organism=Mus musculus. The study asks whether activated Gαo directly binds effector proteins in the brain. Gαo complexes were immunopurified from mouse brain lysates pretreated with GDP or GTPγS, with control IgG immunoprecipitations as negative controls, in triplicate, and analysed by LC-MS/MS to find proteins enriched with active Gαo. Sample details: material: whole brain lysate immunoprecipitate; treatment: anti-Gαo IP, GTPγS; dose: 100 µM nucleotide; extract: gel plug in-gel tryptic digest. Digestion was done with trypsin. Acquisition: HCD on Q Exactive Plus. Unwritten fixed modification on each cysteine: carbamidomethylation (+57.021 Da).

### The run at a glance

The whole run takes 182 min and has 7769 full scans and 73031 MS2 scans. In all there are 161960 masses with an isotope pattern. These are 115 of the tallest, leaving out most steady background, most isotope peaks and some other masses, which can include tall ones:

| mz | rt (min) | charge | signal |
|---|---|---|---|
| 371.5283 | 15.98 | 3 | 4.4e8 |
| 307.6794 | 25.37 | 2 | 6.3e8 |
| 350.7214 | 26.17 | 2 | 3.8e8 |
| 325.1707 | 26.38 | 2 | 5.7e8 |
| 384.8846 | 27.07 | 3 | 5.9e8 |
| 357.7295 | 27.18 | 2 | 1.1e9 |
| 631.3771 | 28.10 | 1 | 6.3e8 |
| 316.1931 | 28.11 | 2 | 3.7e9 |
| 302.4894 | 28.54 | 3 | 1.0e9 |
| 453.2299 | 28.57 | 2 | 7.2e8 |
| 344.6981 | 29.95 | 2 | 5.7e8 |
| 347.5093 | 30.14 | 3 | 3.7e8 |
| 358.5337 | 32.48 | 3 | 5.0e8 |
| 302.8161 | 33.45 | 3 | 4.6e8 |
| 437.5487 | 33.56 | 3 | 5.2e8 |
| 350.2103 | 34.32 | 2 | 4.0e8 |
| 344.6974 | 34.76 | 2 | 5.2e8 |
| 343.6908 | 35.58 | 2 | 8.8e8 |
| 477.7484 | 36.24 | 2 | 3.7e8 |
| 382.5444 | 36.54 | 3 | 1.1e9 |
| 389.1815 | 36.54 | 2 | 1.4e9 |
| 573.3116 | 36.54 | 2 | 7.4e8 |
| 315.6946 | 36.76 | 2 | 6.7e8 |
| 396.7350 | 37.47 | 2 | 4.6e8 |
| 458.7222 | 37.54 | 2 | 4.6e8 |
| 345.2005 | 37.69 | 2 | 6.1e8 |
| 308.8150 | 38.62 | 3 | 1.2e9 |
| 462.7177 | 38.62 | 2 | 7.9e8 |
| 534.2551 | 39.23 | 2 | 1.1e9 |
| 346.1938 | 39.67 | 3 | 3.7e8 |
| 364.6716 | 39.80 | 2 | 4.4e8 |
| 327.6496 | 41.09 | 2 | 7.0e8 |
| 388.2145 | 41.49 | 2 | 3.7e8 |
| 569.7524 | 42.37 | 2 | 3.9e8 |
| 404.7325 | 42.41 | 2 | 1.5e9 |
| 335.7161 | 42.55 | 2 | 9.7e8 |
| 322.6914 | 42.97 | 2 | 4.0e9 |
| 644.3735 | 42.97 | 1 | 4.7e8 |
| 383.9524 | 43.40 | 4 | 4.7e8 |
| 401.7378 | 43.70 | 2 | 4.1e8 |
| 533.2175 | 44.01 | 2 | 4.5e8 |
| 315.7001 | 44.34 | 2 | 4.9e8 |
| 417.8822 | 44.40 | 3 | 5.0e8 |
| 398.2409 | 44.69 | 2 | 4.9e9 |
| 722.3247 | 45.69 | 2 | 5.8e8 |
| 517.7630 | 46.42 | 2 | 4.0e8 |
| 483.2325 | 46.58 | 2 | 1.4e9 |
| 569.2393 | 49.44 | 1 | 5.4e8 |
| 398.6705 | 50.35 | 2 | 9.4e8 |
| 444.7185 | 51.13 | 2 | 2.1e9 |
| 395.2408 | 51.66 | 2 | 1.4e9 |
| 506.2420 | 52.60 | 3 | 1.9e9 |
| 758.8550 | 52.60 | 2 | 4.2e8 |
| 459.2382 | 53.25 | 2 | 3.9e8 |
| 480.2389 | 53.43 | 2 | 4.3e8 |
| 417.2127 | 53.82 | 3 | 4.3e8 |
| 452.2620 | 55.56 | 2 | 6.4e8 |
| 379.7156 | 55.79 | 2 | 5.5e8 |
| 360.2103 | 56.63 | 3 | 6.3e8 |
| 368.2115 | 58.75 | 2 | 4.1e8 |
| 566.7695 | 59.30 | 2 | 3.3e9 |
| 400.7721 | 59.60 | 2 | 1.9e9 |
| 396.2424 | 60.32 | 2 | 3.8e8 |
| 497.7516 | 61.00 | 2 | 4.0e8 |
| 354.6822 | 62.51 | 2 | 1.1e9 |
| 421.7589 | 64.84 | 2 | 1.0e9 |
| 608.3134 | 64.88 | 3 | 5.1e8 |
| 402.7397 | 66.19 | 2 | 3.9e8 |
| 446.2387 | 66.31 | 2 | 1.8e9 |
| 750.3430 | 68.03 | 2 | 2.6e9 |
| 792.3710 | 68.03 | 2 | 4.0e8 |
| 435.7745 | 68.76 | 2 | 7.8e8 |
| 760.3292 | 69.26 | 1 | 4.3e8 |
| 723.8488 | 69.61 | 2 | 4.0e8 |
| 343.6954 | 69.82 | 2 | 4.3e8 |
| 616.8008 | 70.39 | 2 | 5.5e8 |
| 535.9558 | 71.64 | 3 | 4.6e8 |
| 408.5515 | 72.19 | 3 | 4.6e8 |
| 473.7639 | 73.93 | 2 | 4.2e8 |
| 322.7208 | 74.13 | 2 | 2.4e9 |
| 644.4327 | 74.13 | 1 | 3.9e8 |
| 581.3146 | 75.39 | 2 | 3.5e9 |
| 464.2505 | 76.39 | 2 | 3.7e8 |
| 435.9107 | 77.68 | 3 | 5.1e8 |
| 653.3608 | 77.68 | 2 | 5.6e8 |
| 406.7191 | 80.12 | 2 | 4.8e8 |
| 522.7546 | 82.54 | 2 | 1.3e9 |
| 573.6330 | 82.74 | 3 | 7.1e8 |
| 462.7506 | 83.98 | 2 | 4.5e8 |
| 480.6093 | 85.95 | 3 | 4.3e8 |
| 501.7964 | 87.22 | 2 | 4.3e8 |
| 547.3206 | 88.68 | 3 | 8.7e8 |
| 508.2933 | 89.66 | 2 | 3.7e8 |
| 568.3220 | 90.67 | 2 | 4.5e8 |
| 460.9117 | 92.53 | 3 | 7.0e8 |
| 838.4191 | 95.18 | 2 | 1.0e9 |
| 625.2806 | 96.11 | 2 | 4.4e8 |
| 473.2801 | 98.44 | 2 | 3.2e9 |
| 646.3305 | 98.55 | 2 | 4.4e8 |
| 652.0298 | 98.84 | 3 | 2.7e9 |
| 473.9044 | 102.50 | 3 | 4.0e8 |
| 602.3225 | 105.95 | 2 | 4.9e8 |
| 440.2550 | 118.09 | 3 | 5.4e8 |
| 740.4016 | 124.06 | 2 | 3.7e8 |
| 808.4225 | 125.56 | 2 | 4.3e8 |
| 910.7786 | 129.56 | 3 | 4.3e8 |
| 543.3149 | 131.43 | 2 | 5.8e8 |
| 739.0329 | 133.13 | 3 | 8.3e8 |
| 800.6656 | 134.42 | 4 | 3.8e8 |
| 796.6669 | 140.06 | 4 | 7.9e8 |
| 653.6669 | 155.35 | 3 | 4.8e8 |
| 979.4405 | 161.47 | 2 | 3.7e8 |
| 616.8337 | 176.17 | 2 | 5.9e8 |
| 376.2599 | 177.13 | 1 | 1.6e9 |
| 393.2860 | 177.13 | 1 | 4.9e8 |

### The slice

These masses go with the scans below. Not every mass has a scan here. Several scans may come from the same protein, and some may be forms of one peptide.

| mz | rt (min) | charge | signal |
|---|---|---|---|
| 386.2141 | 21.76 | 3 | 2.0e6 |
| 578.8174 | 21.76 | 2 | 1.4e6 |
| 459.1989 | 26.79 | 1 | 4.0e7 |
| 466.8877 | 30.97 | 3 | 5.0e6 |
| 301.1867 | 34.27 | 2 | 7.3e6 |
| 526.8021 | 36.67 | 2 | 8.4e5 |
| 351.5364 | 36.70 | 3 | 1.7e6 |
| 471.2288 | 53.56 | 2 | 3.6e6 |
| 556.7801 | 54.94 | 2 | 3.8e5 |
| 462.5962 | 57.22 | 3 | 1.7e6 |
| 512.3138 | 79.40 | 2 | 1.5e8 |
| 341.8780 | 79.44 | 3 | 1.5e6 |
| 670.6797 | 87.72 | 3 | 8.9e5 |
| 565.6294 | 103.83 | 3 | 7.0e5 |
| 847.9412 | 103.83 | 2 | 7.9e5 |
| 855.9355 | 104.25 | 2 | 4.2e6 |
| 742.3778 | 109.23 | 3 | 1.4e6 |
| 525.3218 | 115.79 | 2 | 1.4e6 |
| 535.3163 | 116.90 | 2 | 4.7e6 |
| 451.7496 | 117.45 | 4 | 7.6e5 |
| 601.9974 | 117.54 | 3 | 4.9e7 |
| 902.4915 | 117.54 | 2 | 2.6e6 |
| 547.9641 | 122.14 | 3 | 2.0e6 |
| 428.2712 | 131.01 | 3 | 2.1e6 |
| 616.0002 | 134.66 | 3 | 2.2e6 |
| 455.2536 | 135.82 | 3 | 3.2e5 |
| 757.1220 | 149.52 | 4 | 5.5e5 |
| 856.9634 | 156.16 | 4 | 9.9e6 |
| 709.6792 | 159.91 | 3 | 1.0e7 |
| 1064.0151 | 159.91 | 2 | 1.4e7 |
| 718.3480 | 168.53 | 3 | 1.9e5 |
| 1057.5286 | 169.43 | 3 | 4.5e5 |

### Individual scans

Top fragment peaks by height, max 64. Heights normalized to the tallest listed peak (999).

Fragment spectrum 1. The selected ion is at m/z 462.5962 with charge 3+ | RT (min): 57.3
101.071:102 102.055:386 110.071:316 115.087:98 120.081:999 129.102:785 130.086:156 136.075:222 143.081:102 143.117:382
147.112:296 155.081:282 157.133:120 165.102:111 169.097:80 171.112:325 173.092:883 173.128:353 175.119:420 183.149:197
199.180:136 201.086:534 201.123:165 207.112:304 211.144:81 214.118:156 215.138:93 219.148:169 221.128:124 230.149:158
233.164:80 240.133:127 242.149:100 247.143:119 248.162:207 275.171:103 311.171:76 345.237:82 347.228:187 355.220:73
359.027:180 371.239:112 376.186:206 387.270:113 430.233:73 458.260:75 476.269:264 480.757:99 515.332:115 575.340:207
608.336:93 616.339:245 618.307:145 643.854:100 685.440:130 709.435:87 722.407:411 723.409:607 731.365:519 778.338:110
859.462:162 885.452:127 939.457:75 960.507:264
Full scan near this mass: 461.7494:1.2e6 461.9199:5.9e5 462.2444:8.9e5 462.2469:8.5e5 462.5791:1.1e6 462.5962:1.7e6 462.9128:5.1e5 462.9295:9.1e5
Match: VAAAITKN[Deamidated]NDLVR
Reliability: 0.95
Source protein: Tropomodulin-2 (Tmod2, Q9JKK7)
Peaks accounted for:
731.37,y6
175.12,y1
143.12,a2
171.11,b2
960.51,y8
616.34,y5
859.46,y7
214.12,internal AAA
387.27,y3
643.85,y12^2
242.15,b3
480.76,y8^2
608.34,y11^2
458.26,internal ITKN[Deamidated]
430.23,y7^2

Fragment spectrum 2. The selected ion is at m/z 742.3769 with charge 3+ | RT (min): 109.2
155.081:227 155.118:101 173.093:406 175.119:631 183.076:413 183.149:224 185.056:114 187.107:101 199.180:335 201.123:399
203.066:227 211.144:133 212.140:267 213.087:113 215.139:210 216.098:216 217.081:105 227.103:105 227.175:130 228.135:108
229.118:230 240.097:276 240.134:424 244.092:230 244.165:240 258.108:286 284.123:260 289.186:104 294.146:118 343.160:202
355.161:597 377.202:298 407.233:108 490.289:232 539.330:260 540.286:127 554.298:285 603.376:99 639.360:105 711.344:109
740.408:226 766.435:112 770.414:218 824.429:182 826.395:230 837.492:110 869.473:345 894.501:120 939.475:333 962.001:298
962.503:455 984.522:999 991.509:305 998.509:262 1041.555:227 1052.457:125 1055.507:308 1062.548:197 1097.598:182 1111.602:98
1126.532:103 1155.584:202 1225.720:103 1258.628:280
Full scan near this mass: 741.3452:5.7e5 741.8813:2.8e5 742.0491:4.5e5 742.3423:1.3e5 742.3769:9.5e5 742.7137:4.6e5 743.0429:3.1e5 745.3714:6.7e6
Match: KNGQLAASVETAGDSELFLM[Oxidation]K
Reliability: 0.90
Source protein: Fascin (Fscn1, Q61553)
Peaks accounted for:
869.47,b9
1055.51,y9
991.51,y9-CH4SO
377.20,b8-NH3^2
554.30,y4
998.51,b10
770.41,b8
1062.55,y10-CH4SO
294.15,y2
407.23,y3
1126.53,y10

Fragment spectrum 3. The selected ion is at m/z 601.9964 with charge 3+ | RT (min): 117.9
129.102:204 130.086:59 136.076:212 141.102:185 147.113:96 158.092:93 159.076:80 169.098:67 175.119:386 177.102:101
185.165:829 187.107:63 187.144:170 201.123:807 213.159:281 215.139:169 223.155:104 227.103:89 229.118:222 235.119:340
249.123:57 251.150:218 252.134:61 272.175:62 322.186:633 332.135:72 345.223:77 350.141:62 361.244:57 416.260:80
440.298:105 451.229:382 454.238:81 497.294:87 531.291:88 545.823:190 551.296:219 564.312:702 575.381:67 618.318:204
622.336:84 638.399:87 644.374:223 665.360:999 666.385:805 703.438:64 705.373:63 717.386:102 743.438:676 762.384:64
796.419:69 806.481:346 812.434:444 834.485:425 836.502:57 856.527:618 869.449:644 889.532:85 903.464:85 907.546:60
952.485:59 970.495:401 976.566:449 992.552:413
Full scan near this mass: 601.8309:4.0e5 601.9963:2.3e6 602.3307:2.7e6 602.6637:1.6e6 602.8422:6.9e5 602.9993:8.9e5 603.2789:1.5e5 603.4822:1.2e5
Match: LVARPEPATGFTLEFR
Reliability: 0.99
Source protein: Fascin (Fscn1, Q61553)
Peaks accounted for:
665.36,y5
185.17,a2
666.39,b6
564.31,y4
869.45,y7
322.19,y2
812.43,y6
834.49,b8
992.55,b10
970.50,y8
175.12,y1
451.23,y3
806.48,a8
213.16,b2
141.10,internal PA-CO
187.14,internal TL-CO
215.14,internal TL
440.30,b4
158.09,y1-NH3
227.10,internal PE
638.40,a6
454.24,internal ARPE
159.08,internal TG
796.42,y14^2
169.10,internal PA
952.49,y8-H2O
249.12,internal FT

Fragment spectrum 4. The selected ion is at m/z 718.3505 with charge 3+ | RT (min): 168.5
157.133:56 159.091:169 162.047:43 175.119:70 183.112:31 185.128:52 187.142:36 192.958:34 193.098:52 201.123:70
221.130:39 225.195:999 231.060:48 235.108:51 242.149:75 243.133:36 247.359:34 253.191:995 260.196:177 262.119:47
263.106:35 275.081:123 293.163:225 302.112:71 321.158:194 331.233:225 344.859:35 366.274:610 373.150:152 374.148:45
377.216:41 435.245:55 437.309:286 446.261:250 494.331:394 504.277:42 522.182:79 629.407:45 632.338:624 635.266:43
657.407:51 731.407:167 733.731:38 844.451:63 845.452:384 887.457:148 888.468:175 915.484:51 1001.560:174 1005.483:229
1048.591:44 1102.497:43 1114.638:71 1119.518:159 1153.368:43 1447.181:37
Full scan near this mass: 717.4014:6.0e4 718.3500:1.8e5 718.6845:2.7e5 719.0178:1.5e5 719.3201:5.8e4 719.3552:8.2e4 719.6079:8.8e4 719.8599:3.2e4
Match: [Delta:H(2)C(2)]-LLLAGYDDFNCNVWDALK
Reliability: 0.90
Source protein: Guanine nucleotide-binding protein G(I)/G(S)/G(T) subunit beta-1 (Gnb1, P62874)
Peaks accounted for:
225.20,a2
253.19,b2
632.34,y5
366.27,b3
494.33,b5
845.45,y7
437.31,b4
446.26,y4
1005.48,y8
331.23,y3
260.20,y2
159.09,immonium W
731.41,y6
1119.52,y9
373.15,internal WDA
887.46,b8
275.08,internal NC
242.15,internal LAG
302.11,internal WD
157.13,internal LA-CO
185.13,internal LA
231.06,internal DD
262.12,internal FN
374.15,internal CNV
1102.50,y9-NH3

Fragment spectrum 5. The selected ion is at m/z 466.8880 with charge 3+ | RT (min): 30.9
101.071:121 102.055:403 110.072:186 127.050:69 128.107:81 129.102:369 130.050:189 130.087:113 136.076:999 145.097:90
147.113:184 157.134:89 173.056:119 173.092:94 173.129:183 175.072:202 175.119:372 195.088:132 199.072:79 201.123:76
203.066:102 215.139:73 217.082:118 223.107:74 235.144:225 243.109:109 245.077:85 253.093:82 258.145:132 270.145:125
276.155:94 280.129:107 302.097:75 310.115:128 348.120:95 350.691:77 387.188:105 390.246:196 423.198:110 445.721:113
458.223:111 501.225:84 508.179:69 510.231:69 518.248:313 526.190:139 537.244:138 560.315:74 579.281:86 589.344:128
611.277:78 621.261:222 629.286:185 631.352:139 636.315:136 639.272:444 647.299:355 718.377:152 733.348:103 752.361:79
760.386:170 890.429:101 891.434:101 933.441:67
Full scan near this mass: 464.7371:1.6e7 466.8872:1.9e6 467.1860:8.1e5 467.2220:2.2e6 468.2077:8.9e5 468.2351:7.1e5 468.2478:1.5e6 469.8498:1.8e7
Match: IGHDSELENQEK
Reliability: 0.99
Source protein: Cytoplasmic dynein 1 intermediate chain 1 (Dync1i1, O88485)
Peaks accounted for:
639.27,b6
102.06,immonium E
129.10,y1-H2O
647.30,y5
621.26,b6-H2O
110.07,immonium H
629.29,y5-H2O
147.11,y1
760.39,y6
537.24,y9-H2O^2
258.15,y2-H2O
310.12,internal GHD
101.07,immonium Q
130.09,y1-NH3
423.20,b4
387.19,y3-NH3
276.16,y2
501.23,y4-NH3
752.36,b7
611.28,a6
510.23,b5

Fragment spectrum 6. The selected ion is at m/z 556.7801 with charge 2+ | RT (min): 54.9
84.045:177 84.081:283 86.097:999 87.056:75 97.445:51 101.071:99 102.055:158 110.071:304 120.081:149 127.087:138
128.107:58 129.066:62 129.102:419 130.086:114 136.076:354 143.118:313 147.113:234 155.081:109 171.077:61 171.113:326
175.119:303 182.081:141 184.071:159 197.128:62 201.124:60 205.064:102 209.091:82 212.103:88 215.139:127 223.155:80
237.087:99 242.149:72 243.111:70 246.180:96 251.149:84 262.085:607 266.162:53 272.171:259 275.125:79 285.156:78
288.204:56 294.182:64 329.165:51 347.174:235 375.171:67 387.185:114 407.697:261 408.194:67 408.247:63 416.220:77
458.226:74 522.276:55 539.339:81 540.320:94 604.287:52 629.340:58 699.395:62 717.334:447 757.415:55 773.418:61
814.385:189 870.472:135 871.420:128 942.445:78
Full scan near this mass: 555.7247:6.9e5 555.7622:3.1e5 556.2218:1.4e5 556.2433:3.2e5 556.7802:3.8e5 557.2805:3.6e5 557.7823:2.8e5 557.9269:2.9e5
Match: no confident match

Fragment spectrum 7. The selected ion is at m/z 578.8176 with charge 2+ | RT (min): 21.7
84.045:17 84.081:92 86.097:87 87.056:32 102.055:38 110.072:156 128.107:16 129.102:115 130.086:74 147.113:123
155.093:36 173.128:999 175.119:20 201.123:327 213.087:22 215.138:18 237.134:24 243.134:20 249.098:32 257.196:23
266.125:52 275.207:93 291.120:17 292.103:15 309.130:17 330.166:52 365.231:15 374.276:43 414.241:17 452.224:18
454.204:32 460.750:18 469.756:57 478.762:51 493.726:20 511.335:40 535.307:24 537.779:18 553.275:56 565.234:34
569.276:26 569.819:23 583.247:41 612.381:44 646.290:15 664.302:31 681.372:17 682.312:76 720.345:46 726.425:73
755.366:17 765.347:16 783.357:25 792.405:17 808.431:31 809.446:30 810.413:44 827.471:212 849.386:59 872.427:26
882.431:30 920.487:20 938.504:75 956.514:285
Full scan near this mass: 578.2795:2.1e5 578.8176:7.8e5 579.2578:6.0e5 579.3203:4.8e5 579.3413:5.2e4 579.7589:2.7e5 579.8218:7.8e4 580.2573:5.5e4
Match: SLETNTHVKK
Reliability: 0.99
Source protein: Tropomodulin-2 (Tmod2, Q9JKK7)
Peaks accounted for:
173.13,a2
201.12,b2
956.51,y8
827.47,y7
110.07,immonium H
147.11,y1
129.10,y1-H2O
275.21,y2
84.08,immonium K-NH3
86.10,immonium L/I
938.50,y8-H2O
130.09,y1-NH3
726.43,y6
469.76,y8-H2O^2
330.17,b3
478.76,y8^2
612.38,y5
374.28,y3
511.34,y4
102.06,immonium E
87.06,immonium N
454.20,internal TNTH
882.43,b8
783.36,b7
535.31,y9^2
237.13,internal HV
257.20,y2-H2O
569.82,p-H2O^2
243.13,internal LE
215.14,internal LE-CO
452.22,internal NTHV
84.05,immonium E-H2O
755.37,a7
414.24,y7^2
765.35,b7-H2O
365.23,internal HVK

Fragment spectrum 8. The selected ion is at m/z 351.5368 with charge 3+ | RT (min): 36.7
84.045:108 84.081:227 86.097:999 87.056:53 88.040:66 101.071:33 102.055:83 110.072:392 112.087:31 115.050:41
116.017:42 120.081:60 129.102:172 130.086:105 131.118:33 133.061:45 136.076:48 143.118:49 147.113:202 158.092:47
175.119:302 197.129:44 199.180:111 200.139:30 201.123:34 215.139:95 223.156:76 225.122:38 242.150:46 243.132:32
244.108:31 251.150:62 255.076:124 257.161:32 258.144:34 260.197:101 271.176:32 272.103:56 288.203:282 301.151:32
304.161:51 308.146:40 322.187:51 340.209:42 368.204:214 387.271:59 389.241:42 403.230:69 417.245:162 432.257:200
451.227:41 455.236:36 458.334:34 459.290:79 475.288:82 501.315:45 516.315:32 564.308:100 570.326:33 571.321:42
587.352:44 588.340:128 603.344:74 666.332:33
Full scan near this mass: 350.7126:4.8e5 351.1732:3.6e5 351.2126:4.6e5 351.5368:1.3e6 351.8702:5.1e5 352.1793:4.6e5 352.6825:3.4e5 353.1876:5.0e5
Match: RPGGPSNVLR
Reliability: 0.99
Source protein: Vacuolar protein sorting-associated protein 53 homolog (Vps53, Q8CCB4)
Peaks accounted for:
86.10,immonium L/I
175.12,y1
288.20,y2
368.20,b4
588.34,y5
387.27,y3
87.06,immonium N
158.09,y1-NH3
501.32,y4
571.32,y5-NH3
340.21,a4
666.33,b7
301.15,internal SNV
271.18,y2-NH3
112.09,immonium R-NH3

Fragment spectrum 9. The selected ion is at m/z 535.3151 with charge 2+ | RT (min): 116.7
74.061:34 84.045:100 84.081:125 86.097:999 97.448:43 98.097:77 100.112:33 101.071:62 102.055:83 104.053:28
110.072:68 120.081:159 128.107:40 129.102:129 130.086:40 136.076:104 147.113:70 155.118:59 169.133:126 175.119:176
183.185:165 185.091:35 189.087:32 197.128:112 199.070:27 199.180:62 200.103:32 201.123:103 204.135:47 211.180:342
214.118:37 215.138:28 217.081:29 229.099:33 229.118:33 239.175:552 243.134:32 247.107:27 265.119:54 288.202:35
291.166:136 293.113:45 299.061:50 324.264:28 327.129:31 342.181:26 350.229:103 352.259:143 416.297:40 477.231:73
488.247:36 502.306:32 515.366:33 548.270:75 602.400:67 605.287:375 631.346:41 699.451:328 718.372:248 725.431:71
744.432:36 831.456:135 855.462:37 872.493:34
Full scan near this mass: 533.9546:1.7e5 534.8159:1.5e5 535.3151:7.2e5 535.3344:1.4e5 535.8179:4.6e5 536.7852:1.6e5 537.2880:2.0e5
Match: not identified

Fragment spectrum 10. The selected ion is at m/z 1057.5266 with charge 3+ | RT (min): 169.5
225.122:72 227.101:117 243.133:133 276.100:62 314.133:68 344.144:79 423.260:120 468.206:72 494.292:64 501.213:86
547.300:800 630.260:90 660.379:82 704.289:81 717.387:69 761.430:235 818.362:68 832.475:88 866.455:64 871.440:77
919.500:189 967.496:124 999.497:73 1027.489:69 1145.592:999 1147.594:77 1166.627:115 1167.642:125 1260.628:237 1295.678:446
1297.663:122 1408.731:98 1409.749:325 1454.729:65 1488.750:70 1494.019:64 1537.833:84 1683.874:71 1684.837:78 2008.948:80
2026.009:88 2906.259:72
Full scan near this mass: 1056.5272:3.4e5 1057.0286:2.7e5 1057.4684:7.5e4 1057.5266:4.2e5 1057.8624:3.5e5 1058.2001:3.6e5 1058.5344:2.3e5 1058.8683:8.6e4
Match: [Acetyl]-LSEEELKQLENVLDDLDPESATLPAGFR
Reliability: 0.85
Source protein: Tropomodulin-2 (Tmod2, Q9JKK7)
Peaks accounted for:
1145.59,y11
547.30,y5
1260.63,y12
761.43,y7
919.50,y9
243.13,b2
227.10,internal PE
630.26,b5
2026.01,b17
832.48,y8
501.21,b4
660.38,y6
2008.95,b17-NH3
344.14,internal LDD
871.44,b7
999.50,b8
225.12,b2-H2O
1488.75,y14
314.13,internal PES
1454.73,b12

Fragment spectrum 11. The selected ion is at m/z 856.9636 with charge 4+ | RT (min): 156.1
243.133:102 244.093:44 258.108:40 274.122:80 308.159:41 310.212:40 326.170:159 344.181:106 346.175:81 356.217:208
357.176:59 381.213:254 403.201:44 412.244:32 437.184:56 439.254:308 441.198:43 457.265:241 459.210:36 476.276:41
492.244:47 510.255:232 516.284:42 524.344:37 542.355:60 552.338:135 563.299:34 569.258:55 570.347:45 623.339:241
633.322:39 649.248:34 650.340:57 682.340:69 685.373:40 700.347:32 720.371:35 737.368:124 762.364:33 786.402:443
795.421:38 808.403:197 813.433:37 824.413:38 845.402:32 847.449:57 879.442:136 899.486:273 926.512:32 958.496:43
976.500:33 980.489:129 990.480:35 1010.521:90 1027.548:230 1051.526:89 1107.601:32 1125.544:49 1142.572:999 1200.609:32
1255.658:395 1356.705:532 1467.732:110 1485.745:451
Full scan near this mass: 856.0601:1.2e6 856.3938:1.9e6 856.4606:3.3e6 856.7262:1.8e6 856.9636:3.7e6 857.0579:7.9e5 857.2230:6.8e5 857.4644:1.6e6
Match: unidentified

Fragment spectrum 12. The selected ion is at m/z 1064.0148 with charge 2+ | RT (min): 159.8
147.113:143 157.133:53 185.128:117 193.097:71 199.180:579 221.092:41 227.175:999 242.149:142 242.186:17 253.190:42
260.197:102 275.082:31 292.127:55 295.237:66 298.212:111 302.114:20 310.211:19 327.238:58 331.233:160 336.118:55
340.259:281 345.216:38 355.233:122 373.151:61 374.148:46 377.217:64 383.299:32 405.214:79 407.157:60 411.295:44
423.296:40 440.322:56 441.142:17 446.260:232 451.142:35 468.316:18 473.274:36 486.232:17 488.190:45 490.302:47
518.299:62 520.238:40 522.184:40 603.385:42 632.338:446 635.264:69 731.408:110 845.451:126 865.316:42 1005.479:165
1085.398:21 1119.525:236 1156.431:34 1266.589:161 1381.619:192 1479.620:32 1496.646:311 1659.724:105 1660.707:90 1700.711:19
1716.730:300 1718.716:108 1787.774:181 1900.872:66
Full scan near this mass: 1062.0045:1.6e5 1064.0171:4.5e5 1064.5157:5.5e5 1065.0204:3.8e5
Compared with scan 4, this peptide measures about 26.01 Da lighter. Shared peaks include that scan's y2, y3, y4, y5, y6, y7, y8 and y9. Shifted by that mass: scan 4's b2 to 227.18, b3 to 340.26, b4 to 411.30, b5 to 468.32.
Match: LLLAGYDDFNCNVWDALK
Reliability: 0.99
Source protein: Guanine nucleotide-binding protein G(I)/G(S)/G(T) subunit beta-1 (Gnb1, P62874)
Peaks accounted for:
227.18,b2
199.18,a2
632.34,y5
1496.65,y12
1716.73,y14
340.26,b3
1119.53,y9
446.26,y4
1381.62,y11
1787.77,y15
1005.48,y8
1266.59,y10
331.23,y3
147.11,y1
242.15,internal LAG
845.45,y7
355.23,internal LLAG
185.13,internal LA
298.21,internal LLA
731.41,y6
1659.72,y13
260.20,y2
405.21,internal LAGY
193.10,internal GY-CO
373.15,internal WDA
407.16,internal AGYD
440.32,a5
336.12,internal GYD
292.13,internal AGY
157.13,internal LA-CO
374.15,internal CNV
488.19,internal NCNV
411.30,b4
221.09,internal GY
451.14,internal GYDD
383.30,a4
1479.62,y12-NH3
275.08,internal NC
302.11,internal WD
468.32,b5
486.23,internal WDAL
242.19,y2-H2O

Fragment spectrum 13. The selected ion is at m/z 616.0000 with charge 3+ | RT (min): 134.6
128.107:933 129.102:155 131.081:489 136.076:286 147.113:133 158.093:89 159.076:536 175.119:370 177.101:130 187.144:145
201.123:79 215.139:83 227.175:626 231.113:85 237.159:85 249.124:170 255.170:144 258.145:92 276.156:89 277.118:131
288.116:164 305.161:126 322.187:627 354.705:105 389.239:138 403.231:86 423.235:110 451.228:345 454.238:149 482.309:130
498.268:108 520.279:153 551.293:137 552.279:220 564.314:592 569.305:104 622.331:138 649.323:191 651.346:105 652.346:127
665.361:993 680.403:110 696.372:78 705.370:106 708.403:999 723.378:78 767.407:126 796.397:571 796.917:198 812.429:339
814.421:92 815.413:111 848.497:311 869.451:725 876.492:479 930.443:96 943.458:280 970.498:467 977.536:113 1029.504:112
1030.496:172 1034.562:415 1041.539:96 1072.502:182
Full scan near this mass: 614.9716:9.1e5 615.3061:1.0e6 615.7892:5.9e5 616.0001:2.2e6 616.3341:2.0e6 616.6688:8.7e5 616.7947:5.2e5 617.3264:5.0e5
Relative to scan 3, this peptide measures about 42.01 Da heavier. Shared peaks include scan 3's y1, y2, y3, y4, y5, y6, y7 and y8. Shifted by that mass: that scan's b2 to 255.17, b4 to 482.31, b6 to 708.40, b8 to 876.49, b10 to 1034.56.
Match: [Acetyl]-LVARPEPATGFTLEFR
Reliability: 0.85
Source protein: Fascin (Fscn1, Q61553)
Peaks accounted for:
708.40,b6
665.36,y5
128.11,a1
869.45,y7
322.19,y2
227.18,a2
564.31,y4
159.08,internal TG
131.08,internal TG-CO
876.49,b8
970.50,y8
1034.56,b10
175.12,y1
451.23,y3
812.43,y6
848.50,a8
249.12,internal FT
454.24,internal ARPE
187.14,internal TL-CO
255.17,b2
277.12,internal EF
482.31,b4
305.16,y2-NH3
977.54,b9
354.71,b6^2
1041.54,y9
158.09,y1-NH3
403.23,b7^2
231.11,internal FT-H2O
237.16,b2-H2O
215.14,internal TL

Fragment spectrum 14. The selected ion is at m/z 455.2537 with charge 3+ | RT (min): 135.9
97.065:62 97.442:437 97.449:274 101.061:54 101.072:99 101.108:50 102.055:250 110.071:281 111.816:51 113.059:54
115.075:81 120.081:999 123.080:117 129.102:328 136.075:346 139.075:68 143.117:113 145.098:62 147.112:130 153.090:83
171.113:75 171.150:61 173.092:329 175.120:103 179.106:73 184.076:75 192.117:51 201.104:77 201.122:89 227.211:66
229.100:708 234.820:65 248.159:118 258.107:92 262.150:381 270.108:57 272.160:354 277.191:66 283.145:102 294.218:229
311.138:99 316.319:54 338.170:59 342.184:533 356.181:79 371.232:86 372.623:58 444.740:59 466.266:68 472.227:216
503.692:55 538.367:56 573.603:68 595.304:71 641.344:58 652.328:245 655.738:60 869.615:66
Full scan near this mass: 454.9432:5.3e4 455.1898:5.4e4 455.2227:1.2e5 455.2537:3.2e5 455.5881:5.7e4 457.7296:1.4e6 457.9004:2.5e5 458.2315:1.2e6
Match: TAVVIDLGEAFTK
Reliability: 0.99
Source protein: Actin-related protein 10 (Actr10, Q9QZB7)
Peaks accounted for:
120.08,immonium F
272.16,b3
173.09,b2
129.10,y1-H2O
102.06,immonium E
652.33,y6
147.11,y1
248.16,y2
258.11,internal GEA
371.23,b4
595.30,y5
466.27,y4
145.10,a2
101.11,immonium K

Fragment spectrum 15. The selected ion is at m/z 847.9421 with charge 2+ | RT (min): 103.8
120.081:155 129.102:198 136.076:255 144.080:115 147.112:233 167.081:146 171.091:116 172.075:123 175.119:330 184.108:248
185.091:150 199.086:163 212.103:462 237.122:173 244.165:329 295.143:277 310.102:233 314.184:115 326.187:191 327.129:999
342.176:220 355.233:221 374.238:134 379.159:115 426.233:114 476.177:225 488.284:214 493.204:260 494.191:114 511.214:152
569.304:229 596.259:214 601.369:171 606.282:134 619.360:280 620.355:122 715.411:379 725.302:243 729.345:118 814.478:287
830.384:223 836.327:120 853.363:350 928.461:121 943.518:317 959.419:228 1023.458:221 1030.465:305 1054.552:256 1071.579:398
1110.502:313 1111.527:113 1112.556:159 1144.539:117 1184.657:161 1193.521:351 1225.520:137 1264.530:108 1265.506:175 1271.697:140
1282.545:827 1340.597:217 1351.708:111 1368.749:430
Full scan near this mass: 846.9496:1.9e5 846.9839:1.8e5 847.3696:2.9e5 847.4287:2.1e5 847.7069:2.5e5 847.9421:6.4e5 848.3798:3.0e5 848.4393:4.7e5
Match: [Delta:H(2)C(2)]-ANDPSLQEVNLNNIK
Reliability: 0.85
Source protein: Tropomodulin-2 (Tmod2, Q9JKK7)
Peaks accounted for:
327.13,b3
212.10,b2
1368.75,y12
1071.58,y9
715.41,y6
943.52,y8
814.48,y7
493.20,b5-H2O
1054.55,y9-NH3
184.11,a2
310.10,b3-NH3
147.11,y1
342.18,internal NLN
488.28,y4
129.10,y1-H2O
601.37,y5
1184.66,y10
511.21,b5
1271.70,y11
374.24,y3
606.28,b6-H2O
494.19,b5-NH3
426.23,internal PSLQ
1351.71,y12-NH3

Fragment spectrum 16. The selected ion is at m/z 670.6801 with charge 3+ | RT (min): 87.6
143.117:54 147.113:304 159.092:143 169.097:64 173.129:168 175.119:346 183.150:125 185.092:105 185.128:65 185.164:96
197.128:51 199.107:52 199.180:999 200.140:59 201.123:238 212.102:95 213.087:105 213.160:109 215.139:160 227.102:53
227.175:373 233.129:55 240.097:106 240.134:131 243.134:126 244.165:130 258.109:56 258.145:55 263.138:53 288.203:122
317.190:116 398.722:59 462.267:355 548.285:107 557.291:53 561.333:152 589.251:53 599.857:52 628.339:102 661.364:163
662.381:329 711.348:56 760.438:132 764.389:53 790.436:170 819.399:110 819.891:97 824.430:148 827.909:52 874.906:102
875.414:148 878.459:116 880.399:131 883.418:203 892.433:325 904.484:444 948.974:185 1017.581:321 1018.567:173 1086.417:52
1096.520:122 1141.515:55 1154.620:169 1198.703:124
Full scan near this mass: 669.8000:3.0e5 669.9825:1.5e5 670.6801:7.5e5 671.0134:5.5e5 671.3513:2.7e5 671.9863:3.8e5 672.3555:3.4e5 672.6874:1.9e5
Match: ILEQENEHLNQTVSSLR
Reliability: 0.99
Source protein: Girdin (Ccdc88a, Q5SNZ0)
Peaks accounted for:
199.18,a2
904.48,y8
227.18,b2
462.27,y4
175.12,y1
662.38,y6
892.43,y15^2
1017.58,y9
201.12,internal TV
883.42,y15-H2O^2
948.97,y16^2
790.44,y7
1154.62,y10
173.13,internal TV-CO
215.14,internal LE-CO
561.33,y5
243.13,internal LE
288.20,y2
819.40,y14-NH3^2
240.10,internal EQ-H2O
258.11,internal EQ
827.91,y14^2

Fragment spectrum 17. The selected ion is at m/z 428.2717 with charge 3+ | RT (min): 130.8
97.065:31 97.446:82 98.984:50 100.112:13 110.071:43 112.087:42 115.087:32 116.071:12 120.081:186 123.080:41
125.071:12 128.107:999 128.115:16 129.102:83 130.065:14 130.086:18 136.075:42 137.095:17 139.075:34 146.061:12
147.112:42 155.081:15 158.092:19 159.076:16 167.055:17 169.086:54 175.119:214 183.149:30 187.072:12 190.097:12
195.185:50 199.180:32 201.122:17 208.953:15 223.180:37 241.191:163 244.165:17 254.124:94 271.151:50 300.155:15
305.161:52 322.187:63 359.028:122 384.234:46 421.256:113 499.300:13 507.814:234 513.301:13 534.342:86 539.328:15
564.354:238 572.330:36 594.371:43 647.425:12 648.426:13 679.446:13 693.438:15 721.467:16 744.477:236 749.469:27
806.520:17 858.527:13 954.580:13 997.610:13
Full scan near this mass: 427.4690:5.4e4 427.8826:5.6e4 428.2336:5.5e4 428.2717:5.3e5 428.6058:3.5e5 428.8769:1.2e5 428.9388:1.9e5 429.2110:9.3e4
Match: [Acetyl]-LINRPIIVFR
Reliability: 0.90
Source protein: Fascin (Fscn1, Q61553)
Peaks accounted for:
128.11,a1
564.35,y9^2
744.48,y6
507.81,y8^2
175.12,y1
120.08,immonium F
241.19,a2
421.26,y3
534.34,y4
322.19,y2
305.16,y2-NH3
271.15,internal NR
384.23,internal INR
112.09,immonium R-NH3
749.47,b6
158.09,y1-NH3
721.47,a6
539.33,b4
499.30,y8-NH3^2
647.43,y5

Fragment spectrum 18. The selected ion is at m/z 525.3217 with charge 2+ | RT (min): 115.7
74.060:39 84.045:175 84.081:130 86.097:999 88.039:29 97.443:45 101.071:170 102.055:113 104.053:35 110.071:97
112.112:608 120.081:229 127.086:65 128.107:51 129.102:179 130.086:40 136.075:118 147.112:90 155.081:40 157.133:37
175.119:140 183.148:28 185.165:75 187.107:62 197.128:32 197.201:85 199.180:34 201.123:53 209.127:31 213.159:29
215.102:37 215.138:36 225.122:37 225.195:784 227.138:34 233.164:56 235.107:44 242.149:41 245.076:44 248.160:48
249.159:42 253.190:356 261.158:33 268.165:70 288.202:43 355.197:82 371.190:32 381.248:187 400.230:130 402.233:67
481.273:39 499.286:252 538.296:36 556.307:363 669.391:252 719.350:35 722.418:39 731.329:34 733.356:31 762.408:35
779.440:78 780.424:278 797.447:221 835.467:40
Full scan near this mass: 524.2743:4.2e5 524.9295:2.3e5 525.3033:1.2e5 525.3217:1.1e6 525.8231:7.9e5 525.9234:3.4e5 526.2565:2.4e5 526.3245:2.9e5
Match: [Delta:H(2)C(2)]-ILQLGPPGTK
Reliability: 0.80
Source protein: Isoform 2 of Ankyrin-2 (Ank2, Q8C8R3-2), if the peptide is right
Peaks accounted for:
86.10,immonium L/I
225.20,a2
112.11,a1
556.31,y6
253.19,b2
780.42,y8-NH3
499.29,y5
669.39,y7
797.45,y8
381.25,b3
129.10,y1-H2O
84.05,immonium Q-NH3
101.07,immonium Q
84.08,immonium K-NH3
147.11,y1
779.44,y8-H2O
268.17,internal LGP
402.23,y4
127.09,internal GP-CO
248.16,y2
242.15,internal LQ
155.08,internal GP
130.09,y1-NH3
481.27,y5-H2O
74.06,immonium T
538.30,y6-H2O

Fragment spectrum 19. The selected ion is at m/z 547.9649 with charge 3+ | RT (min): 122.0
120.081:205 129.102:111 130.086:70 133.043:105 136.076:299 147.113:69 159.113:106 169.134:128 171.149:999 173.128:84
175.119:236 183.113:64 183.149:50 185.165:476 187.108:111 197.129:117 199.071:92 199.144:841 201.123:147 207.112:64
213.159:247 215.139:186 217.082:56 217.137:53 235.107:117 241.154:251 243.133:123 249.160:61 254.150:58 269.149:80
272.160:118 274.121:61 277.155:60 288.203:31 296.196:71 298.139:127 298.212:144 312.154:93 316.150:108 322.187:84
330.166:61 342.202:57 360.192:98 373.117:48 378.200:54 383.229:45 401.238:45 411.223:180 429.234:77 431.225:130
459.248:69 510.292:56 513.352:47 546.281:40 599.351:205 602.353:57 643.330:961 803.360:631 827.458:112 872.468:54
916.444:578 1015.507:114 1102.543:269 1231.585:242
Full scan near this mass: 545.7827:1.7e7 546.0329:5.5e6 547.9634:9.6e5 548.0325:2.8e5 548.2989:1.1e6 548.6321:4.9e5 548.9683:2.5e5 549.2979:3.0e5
Match: VVVIESVLCPSHFR
Reliability: 0.99
Source protein: Actin-related protein 10 (Actr10, Q9QZB7)
Peaks accounted for:
171.15,a2
643.33,y5
199.14,b2
803.36,y6
916.44,y7
185.17,internal VI-CO
1102.54,y9
213.16,internal VI
1231.59,y10
175.12,y1
120.08,immonium F
215.14,internal IE-CO
298.21,b3
298.14,internal ESV-H2O
243.13,internal IE
1015.51,y8
187.11,internal SV
316.15,internal ESV
159.11,internal SV-CO
133.04,immonium C(cam)
312.15,internal IES-H2O
199.07,internal ES-H2O
322.19,y2
429.23,internal VIES
459.25,y3
274.12,internal LC
330.17,internal IES
342.20,internal VIE
217.08,internal ES
546.28,y4

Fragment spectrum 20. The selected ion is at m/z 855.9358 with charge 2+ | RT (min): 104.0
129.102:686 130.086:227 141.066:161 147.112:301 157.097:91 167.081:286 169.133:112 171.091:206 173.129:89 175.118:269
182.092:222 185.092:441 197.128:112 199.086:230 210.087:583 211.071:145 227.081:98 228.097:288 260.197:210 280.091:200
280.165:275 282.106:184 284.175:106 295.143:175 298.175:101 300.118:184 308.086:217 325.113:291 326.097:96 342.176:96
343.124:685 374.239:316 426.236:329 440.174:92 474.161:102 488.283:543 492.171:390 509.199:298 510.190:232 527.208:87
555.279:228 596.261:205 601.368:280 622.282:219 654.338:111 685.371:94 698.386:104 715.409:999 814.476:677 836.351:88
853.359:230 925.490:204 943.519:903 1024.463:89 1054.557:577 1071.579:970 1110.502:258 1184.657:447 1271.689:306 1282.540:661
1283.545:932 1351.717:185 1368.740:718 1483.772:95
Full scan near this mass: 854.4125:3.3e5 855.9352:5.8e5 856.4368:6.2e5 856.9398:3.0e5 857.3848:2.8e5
Compared with scan 15, the neutral mass is about 15.99 Da heavier. Recurring here: that scan's y5, y6, y7, y8, y9, y10, y11 and y12. Moved by the same mass: that scan's b2 to 228.10, b3 to 343.12, b5 to 527.21.
Match: [Acetyl]-ANDPSLQEVNLNNIK
Reliability: 0.55
Source protein: Tropomodulin-2 (Tmod2, Q9JKK7), if the peptide is right
Peaks accounted for:
715.41,y6
1071.58,y9
943.52,y8
1368.74,y12
129.10,y1-H2O
343.12,b3
814.48,y7
210.09,b2-H2O
1054.56,y9-NH3
488.28,y4
1184.66,y10
185.09,internal PS
426.24,internal PSLQ
374.24,y3
1271.69,y11
147.11,y1
509.20,b5-H2O
325.11,b3-H2O
228.10,b2
167.08,internal PS-H2O
601.37,y5
280.17,internal PSL-H2O
1110.50,b10
555.28,internal PSLQE
130.09,y1-NH3
622.28,b6-H2O
260.20,y2
1351.72,y12-NH3
300.12,internal DPS
282.11,internal DPS-H2O
211.07,b2-NH3
698.39,y6-NH3
298.18,internal PSL
342.18,internal NLN
326.10,b3-NH3
1483.77,y13
440.17,b4
157.10,internal PS-CO
527.21,b5

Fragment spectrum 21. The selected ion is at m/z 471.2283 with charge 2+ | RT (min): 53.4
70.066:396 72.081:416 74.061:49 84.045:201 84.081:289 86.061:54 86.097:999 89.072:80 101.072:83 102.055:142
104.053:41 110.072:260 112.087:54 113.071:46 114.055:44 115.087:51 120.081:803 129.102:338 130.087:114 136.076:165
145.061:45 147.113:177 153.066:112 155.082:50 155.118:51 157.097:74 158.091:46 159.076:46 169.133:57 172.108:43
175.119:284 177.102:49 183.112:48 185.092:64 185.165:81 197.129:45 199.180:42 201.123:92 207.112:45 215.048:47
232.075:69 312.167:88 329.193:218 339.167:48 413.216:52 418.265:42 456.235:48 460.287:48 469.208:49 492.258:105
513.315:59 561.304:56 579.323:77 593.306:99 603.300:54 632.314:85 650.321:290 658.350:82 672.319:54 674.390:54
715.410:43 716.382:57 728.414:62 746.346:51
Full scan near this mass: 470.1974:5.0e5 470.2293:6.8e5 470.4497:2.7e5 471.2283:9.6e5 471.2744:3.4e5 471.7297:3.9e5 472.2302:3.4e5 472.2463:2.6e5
Match: SGFGTYPGR
Reliability: 0.99
Source protein: Tripartite motif-containing protein 46 (Trim46, Q7TNM2)
Peaks accounted for:
120.08,immonium F
70.07,immonium P
650.32,y6
175.12,y1
329.19,y3
136.08,immonium Y
492.26,y4
593.31,y5
312.17,y3-NH3
632.31,y6-H2O
112.09,immonium R-NH3
74.06,immonium T
469.21,internal FGTY
158.09,y1-NH3
145.06,b2

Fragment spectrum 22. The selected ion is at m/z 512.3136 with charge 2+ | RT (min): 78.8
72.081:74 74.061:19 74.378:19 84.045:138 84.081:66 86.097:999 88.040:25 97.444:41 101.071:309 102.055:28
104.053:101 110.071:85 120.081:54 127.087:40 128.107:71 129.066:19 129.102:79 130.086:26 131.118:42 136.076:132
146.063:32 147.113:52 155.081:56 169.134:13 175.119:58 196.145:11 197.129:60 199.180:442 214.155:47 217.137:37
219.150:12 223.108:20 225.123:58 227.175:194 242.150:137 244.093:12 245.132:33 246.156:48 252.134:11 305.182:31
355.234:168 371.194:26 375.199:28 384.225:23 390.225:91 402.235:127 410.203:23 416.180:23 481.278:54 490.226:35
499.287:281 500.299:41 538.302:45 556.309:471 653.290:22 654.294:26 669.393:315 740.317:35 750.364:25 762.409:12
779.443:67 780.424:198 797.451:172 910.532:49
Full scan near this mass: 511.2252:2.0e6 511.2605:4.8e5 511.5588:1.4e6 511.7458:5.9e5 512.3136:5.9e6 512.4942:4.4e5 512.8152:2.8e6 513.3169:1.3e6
Match: ILQLGPPGTK
Reliability: 0.99
Source protein: Isoform 2 of Ankyrin-2 (Ank2, Q8C8R3-2)
Peaks accounted for:
86.10,immonium L/I
556.31,y6
199.18,a2
669.39,y7
101.07,immonium Q
499.29,y5
780.42,y8-NH3
227.18,b2
797.45,y8
355.23,b3
84.05,immonium Q-NH3
242.15,internal LQ
402.24,y4
390.23,y8-H2O^2
129.10,y1-H2O
779.44,y8-H2O
84.08,immonium K-NH3
155.08,internal GP
481.28,y5-H2O
147.11,y1
910.53,y9
214.16,internal LQ-CO
538.30,y6-H2O
127.09,internal GP-CO
305.18,y3
130.09,y1-NH3
384.23,y4-H2O
74.06,immonium T
252.13,internal GPP

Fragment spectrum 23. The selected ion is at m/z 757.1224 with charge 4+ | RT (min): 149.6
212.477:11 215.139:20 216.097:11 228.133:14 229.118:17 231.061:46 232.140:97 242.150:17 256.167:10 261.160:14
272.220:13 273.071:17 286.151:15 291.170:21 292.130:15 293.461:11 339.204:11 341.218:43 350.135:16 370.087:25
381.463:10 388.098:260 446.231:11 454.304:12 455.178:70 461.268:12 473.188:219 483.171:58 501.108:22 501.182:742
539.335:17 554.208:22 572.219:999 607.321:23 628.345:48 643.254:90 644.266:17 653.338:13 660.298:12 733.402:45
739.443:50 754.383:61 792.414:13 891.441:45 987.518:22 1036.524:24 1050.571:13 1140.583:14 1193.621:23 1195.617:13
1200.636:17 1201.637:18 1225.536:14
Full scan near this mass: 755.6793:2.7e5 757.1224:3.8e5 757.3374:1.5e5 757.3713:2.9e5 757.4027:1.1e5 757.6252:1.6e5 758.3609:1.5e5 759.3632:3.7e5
Match: AGYGEYSEDVHLHTPPAPVLHFFLDGR isolated at M+1
Reliability: 0.90
Source protein: Tripartite motif-containing protein 46 (Trim46, Q7TNM2)
Peaks accounted for:
232.14,y2
754.38,y6
733.40,y13^2
891.44,y7
607.32,y5
987.52,y8-NH3
1201.64,y10 13C
1200.64,y10
292.13,b3
1140.58,y20-NH3^2
446.23,y7^2

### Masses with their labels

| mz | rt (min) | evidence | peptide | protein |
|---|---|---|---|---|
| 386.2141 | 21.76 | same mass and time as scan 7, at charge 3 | SLETNTHVKK | Tmod2 |
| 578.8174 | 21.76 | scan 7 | SLETNTHVKK | Tmod2 |
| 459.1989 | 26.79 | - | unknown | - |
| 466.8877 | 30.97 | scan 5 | IGHDSELENQEK | Dync1i1 |
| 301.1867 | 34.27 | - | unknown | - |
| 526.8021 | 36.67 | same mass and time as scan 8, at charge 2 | RPGGPSNVLR | Vps53 |
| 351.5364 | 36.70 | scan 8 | RPGGPSNVLR | Vps53 |
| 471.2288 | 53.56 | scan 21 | SGFGTYPGR | Trim46 |
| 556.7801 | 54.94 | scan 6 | unknown | - |
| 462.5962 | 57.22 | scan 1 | VAAAITKN[Deamidated]NDLVR | Tmod2 |
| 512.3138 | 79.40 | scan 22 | ILQLGPPGTK | Ank2 |
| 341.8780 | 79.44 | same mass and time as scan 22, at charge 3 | ILQLGPPGTK | Ank2 |
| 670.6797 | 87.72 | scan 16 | ILEQENEHLNQTVSSLR | Ccdc88a |
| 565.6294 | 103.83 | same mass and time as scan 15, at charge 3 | [Delta:H(2)C(2)]-ANDPSLQEVNLNNIK | Tmod2 |
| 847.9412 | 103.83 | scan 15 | [Delta:H(2)C(2)]-ANDPSLQEVNLNNIK | Tmod2 |
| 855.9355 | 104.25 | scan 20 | [Acetyl]-ANDPSLQEVNLNNIK (uncertain) | Tmod2, if the peptide is right |
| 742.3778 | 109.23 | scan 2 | KNGQLAASVETAGDSELFLM[Oxidation]K | Fscn1 |
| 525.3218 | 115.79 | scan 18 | [Delta:H(2)C(2)]-ILQLGPPGTK (uncertain) | Ank2, if the peptide is right |
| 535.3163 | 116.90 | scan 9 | unknown | - |
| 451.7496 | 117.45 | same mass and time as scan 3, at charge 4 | LVARPEPATGFTLEFR | Fscn1 |
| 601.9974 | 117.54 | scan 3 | LVARPEPATGFTLEFR | Fscn1 |
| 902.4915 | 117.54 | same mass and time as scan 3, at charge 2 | LVARPEPATGFTLEFR | Fscn1 |
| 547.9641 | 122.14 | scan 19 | VVVIESVLCPSHFR | Actr10 |
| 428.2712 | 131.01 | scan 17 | [Acetyl]-LINRPIIVFR | Fscn1 |
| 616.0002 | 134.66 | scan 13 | [Acetyl]-LVARPEPATGFTLEFR | Fscn1 |
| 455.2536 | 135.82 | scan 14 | TAVVIDLGEAFTK | Actr10 |
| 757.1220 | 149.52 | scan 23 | AGYGEYSEDVHLHTPPAPVLHFFLDGR isolated at M+1 | Trim46 |
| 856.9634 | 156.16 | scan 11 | unknown | - |
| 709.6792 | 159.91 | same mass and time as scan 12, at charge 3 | LLLAGYDDFNCNVWDALK | Gnb1 |
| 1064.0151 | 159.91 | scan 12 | LLLAGYDDFNCNVWDALK | Gnb1 |
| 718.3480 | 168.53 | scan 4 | [Delta:H(2)C(2)]-LLLAGYDDFNCNVWDALK | Gnb1 |
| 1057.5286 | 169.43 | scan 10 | [Acetyl]-LSEEELKQLENVLDDLDPESATLPAGFR | Tmod2 |

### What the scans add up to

- Scans 1, 7, 10 and 15: 4 peptides of Tropomodulin-2 (Tmod2, Q9JKK7). These scans cover residues 24-51, 194-208, 221-230 and 330-342 of its 351 residues. Scan 20 may belong here too.
- Scans 2, 3, 13 and 17: 3 peptides of Fascin (Fscn1, Q61553). These scans cover residues 202-217 and 359-389 of its 493 residues.
- Scans 14 and 19: 2 peptides of Actin-related protein 10 (Actr10, Q9QZB7). These scans cover residues 14-26 and 89-102 of its 417 residues.
- Scans 21 and 23: 2 peptides of Tripartite motif-containing protein 46 (Trim46, Q7TNM2). These scans cover residues 108-116 and 512-538 of its 759 residues.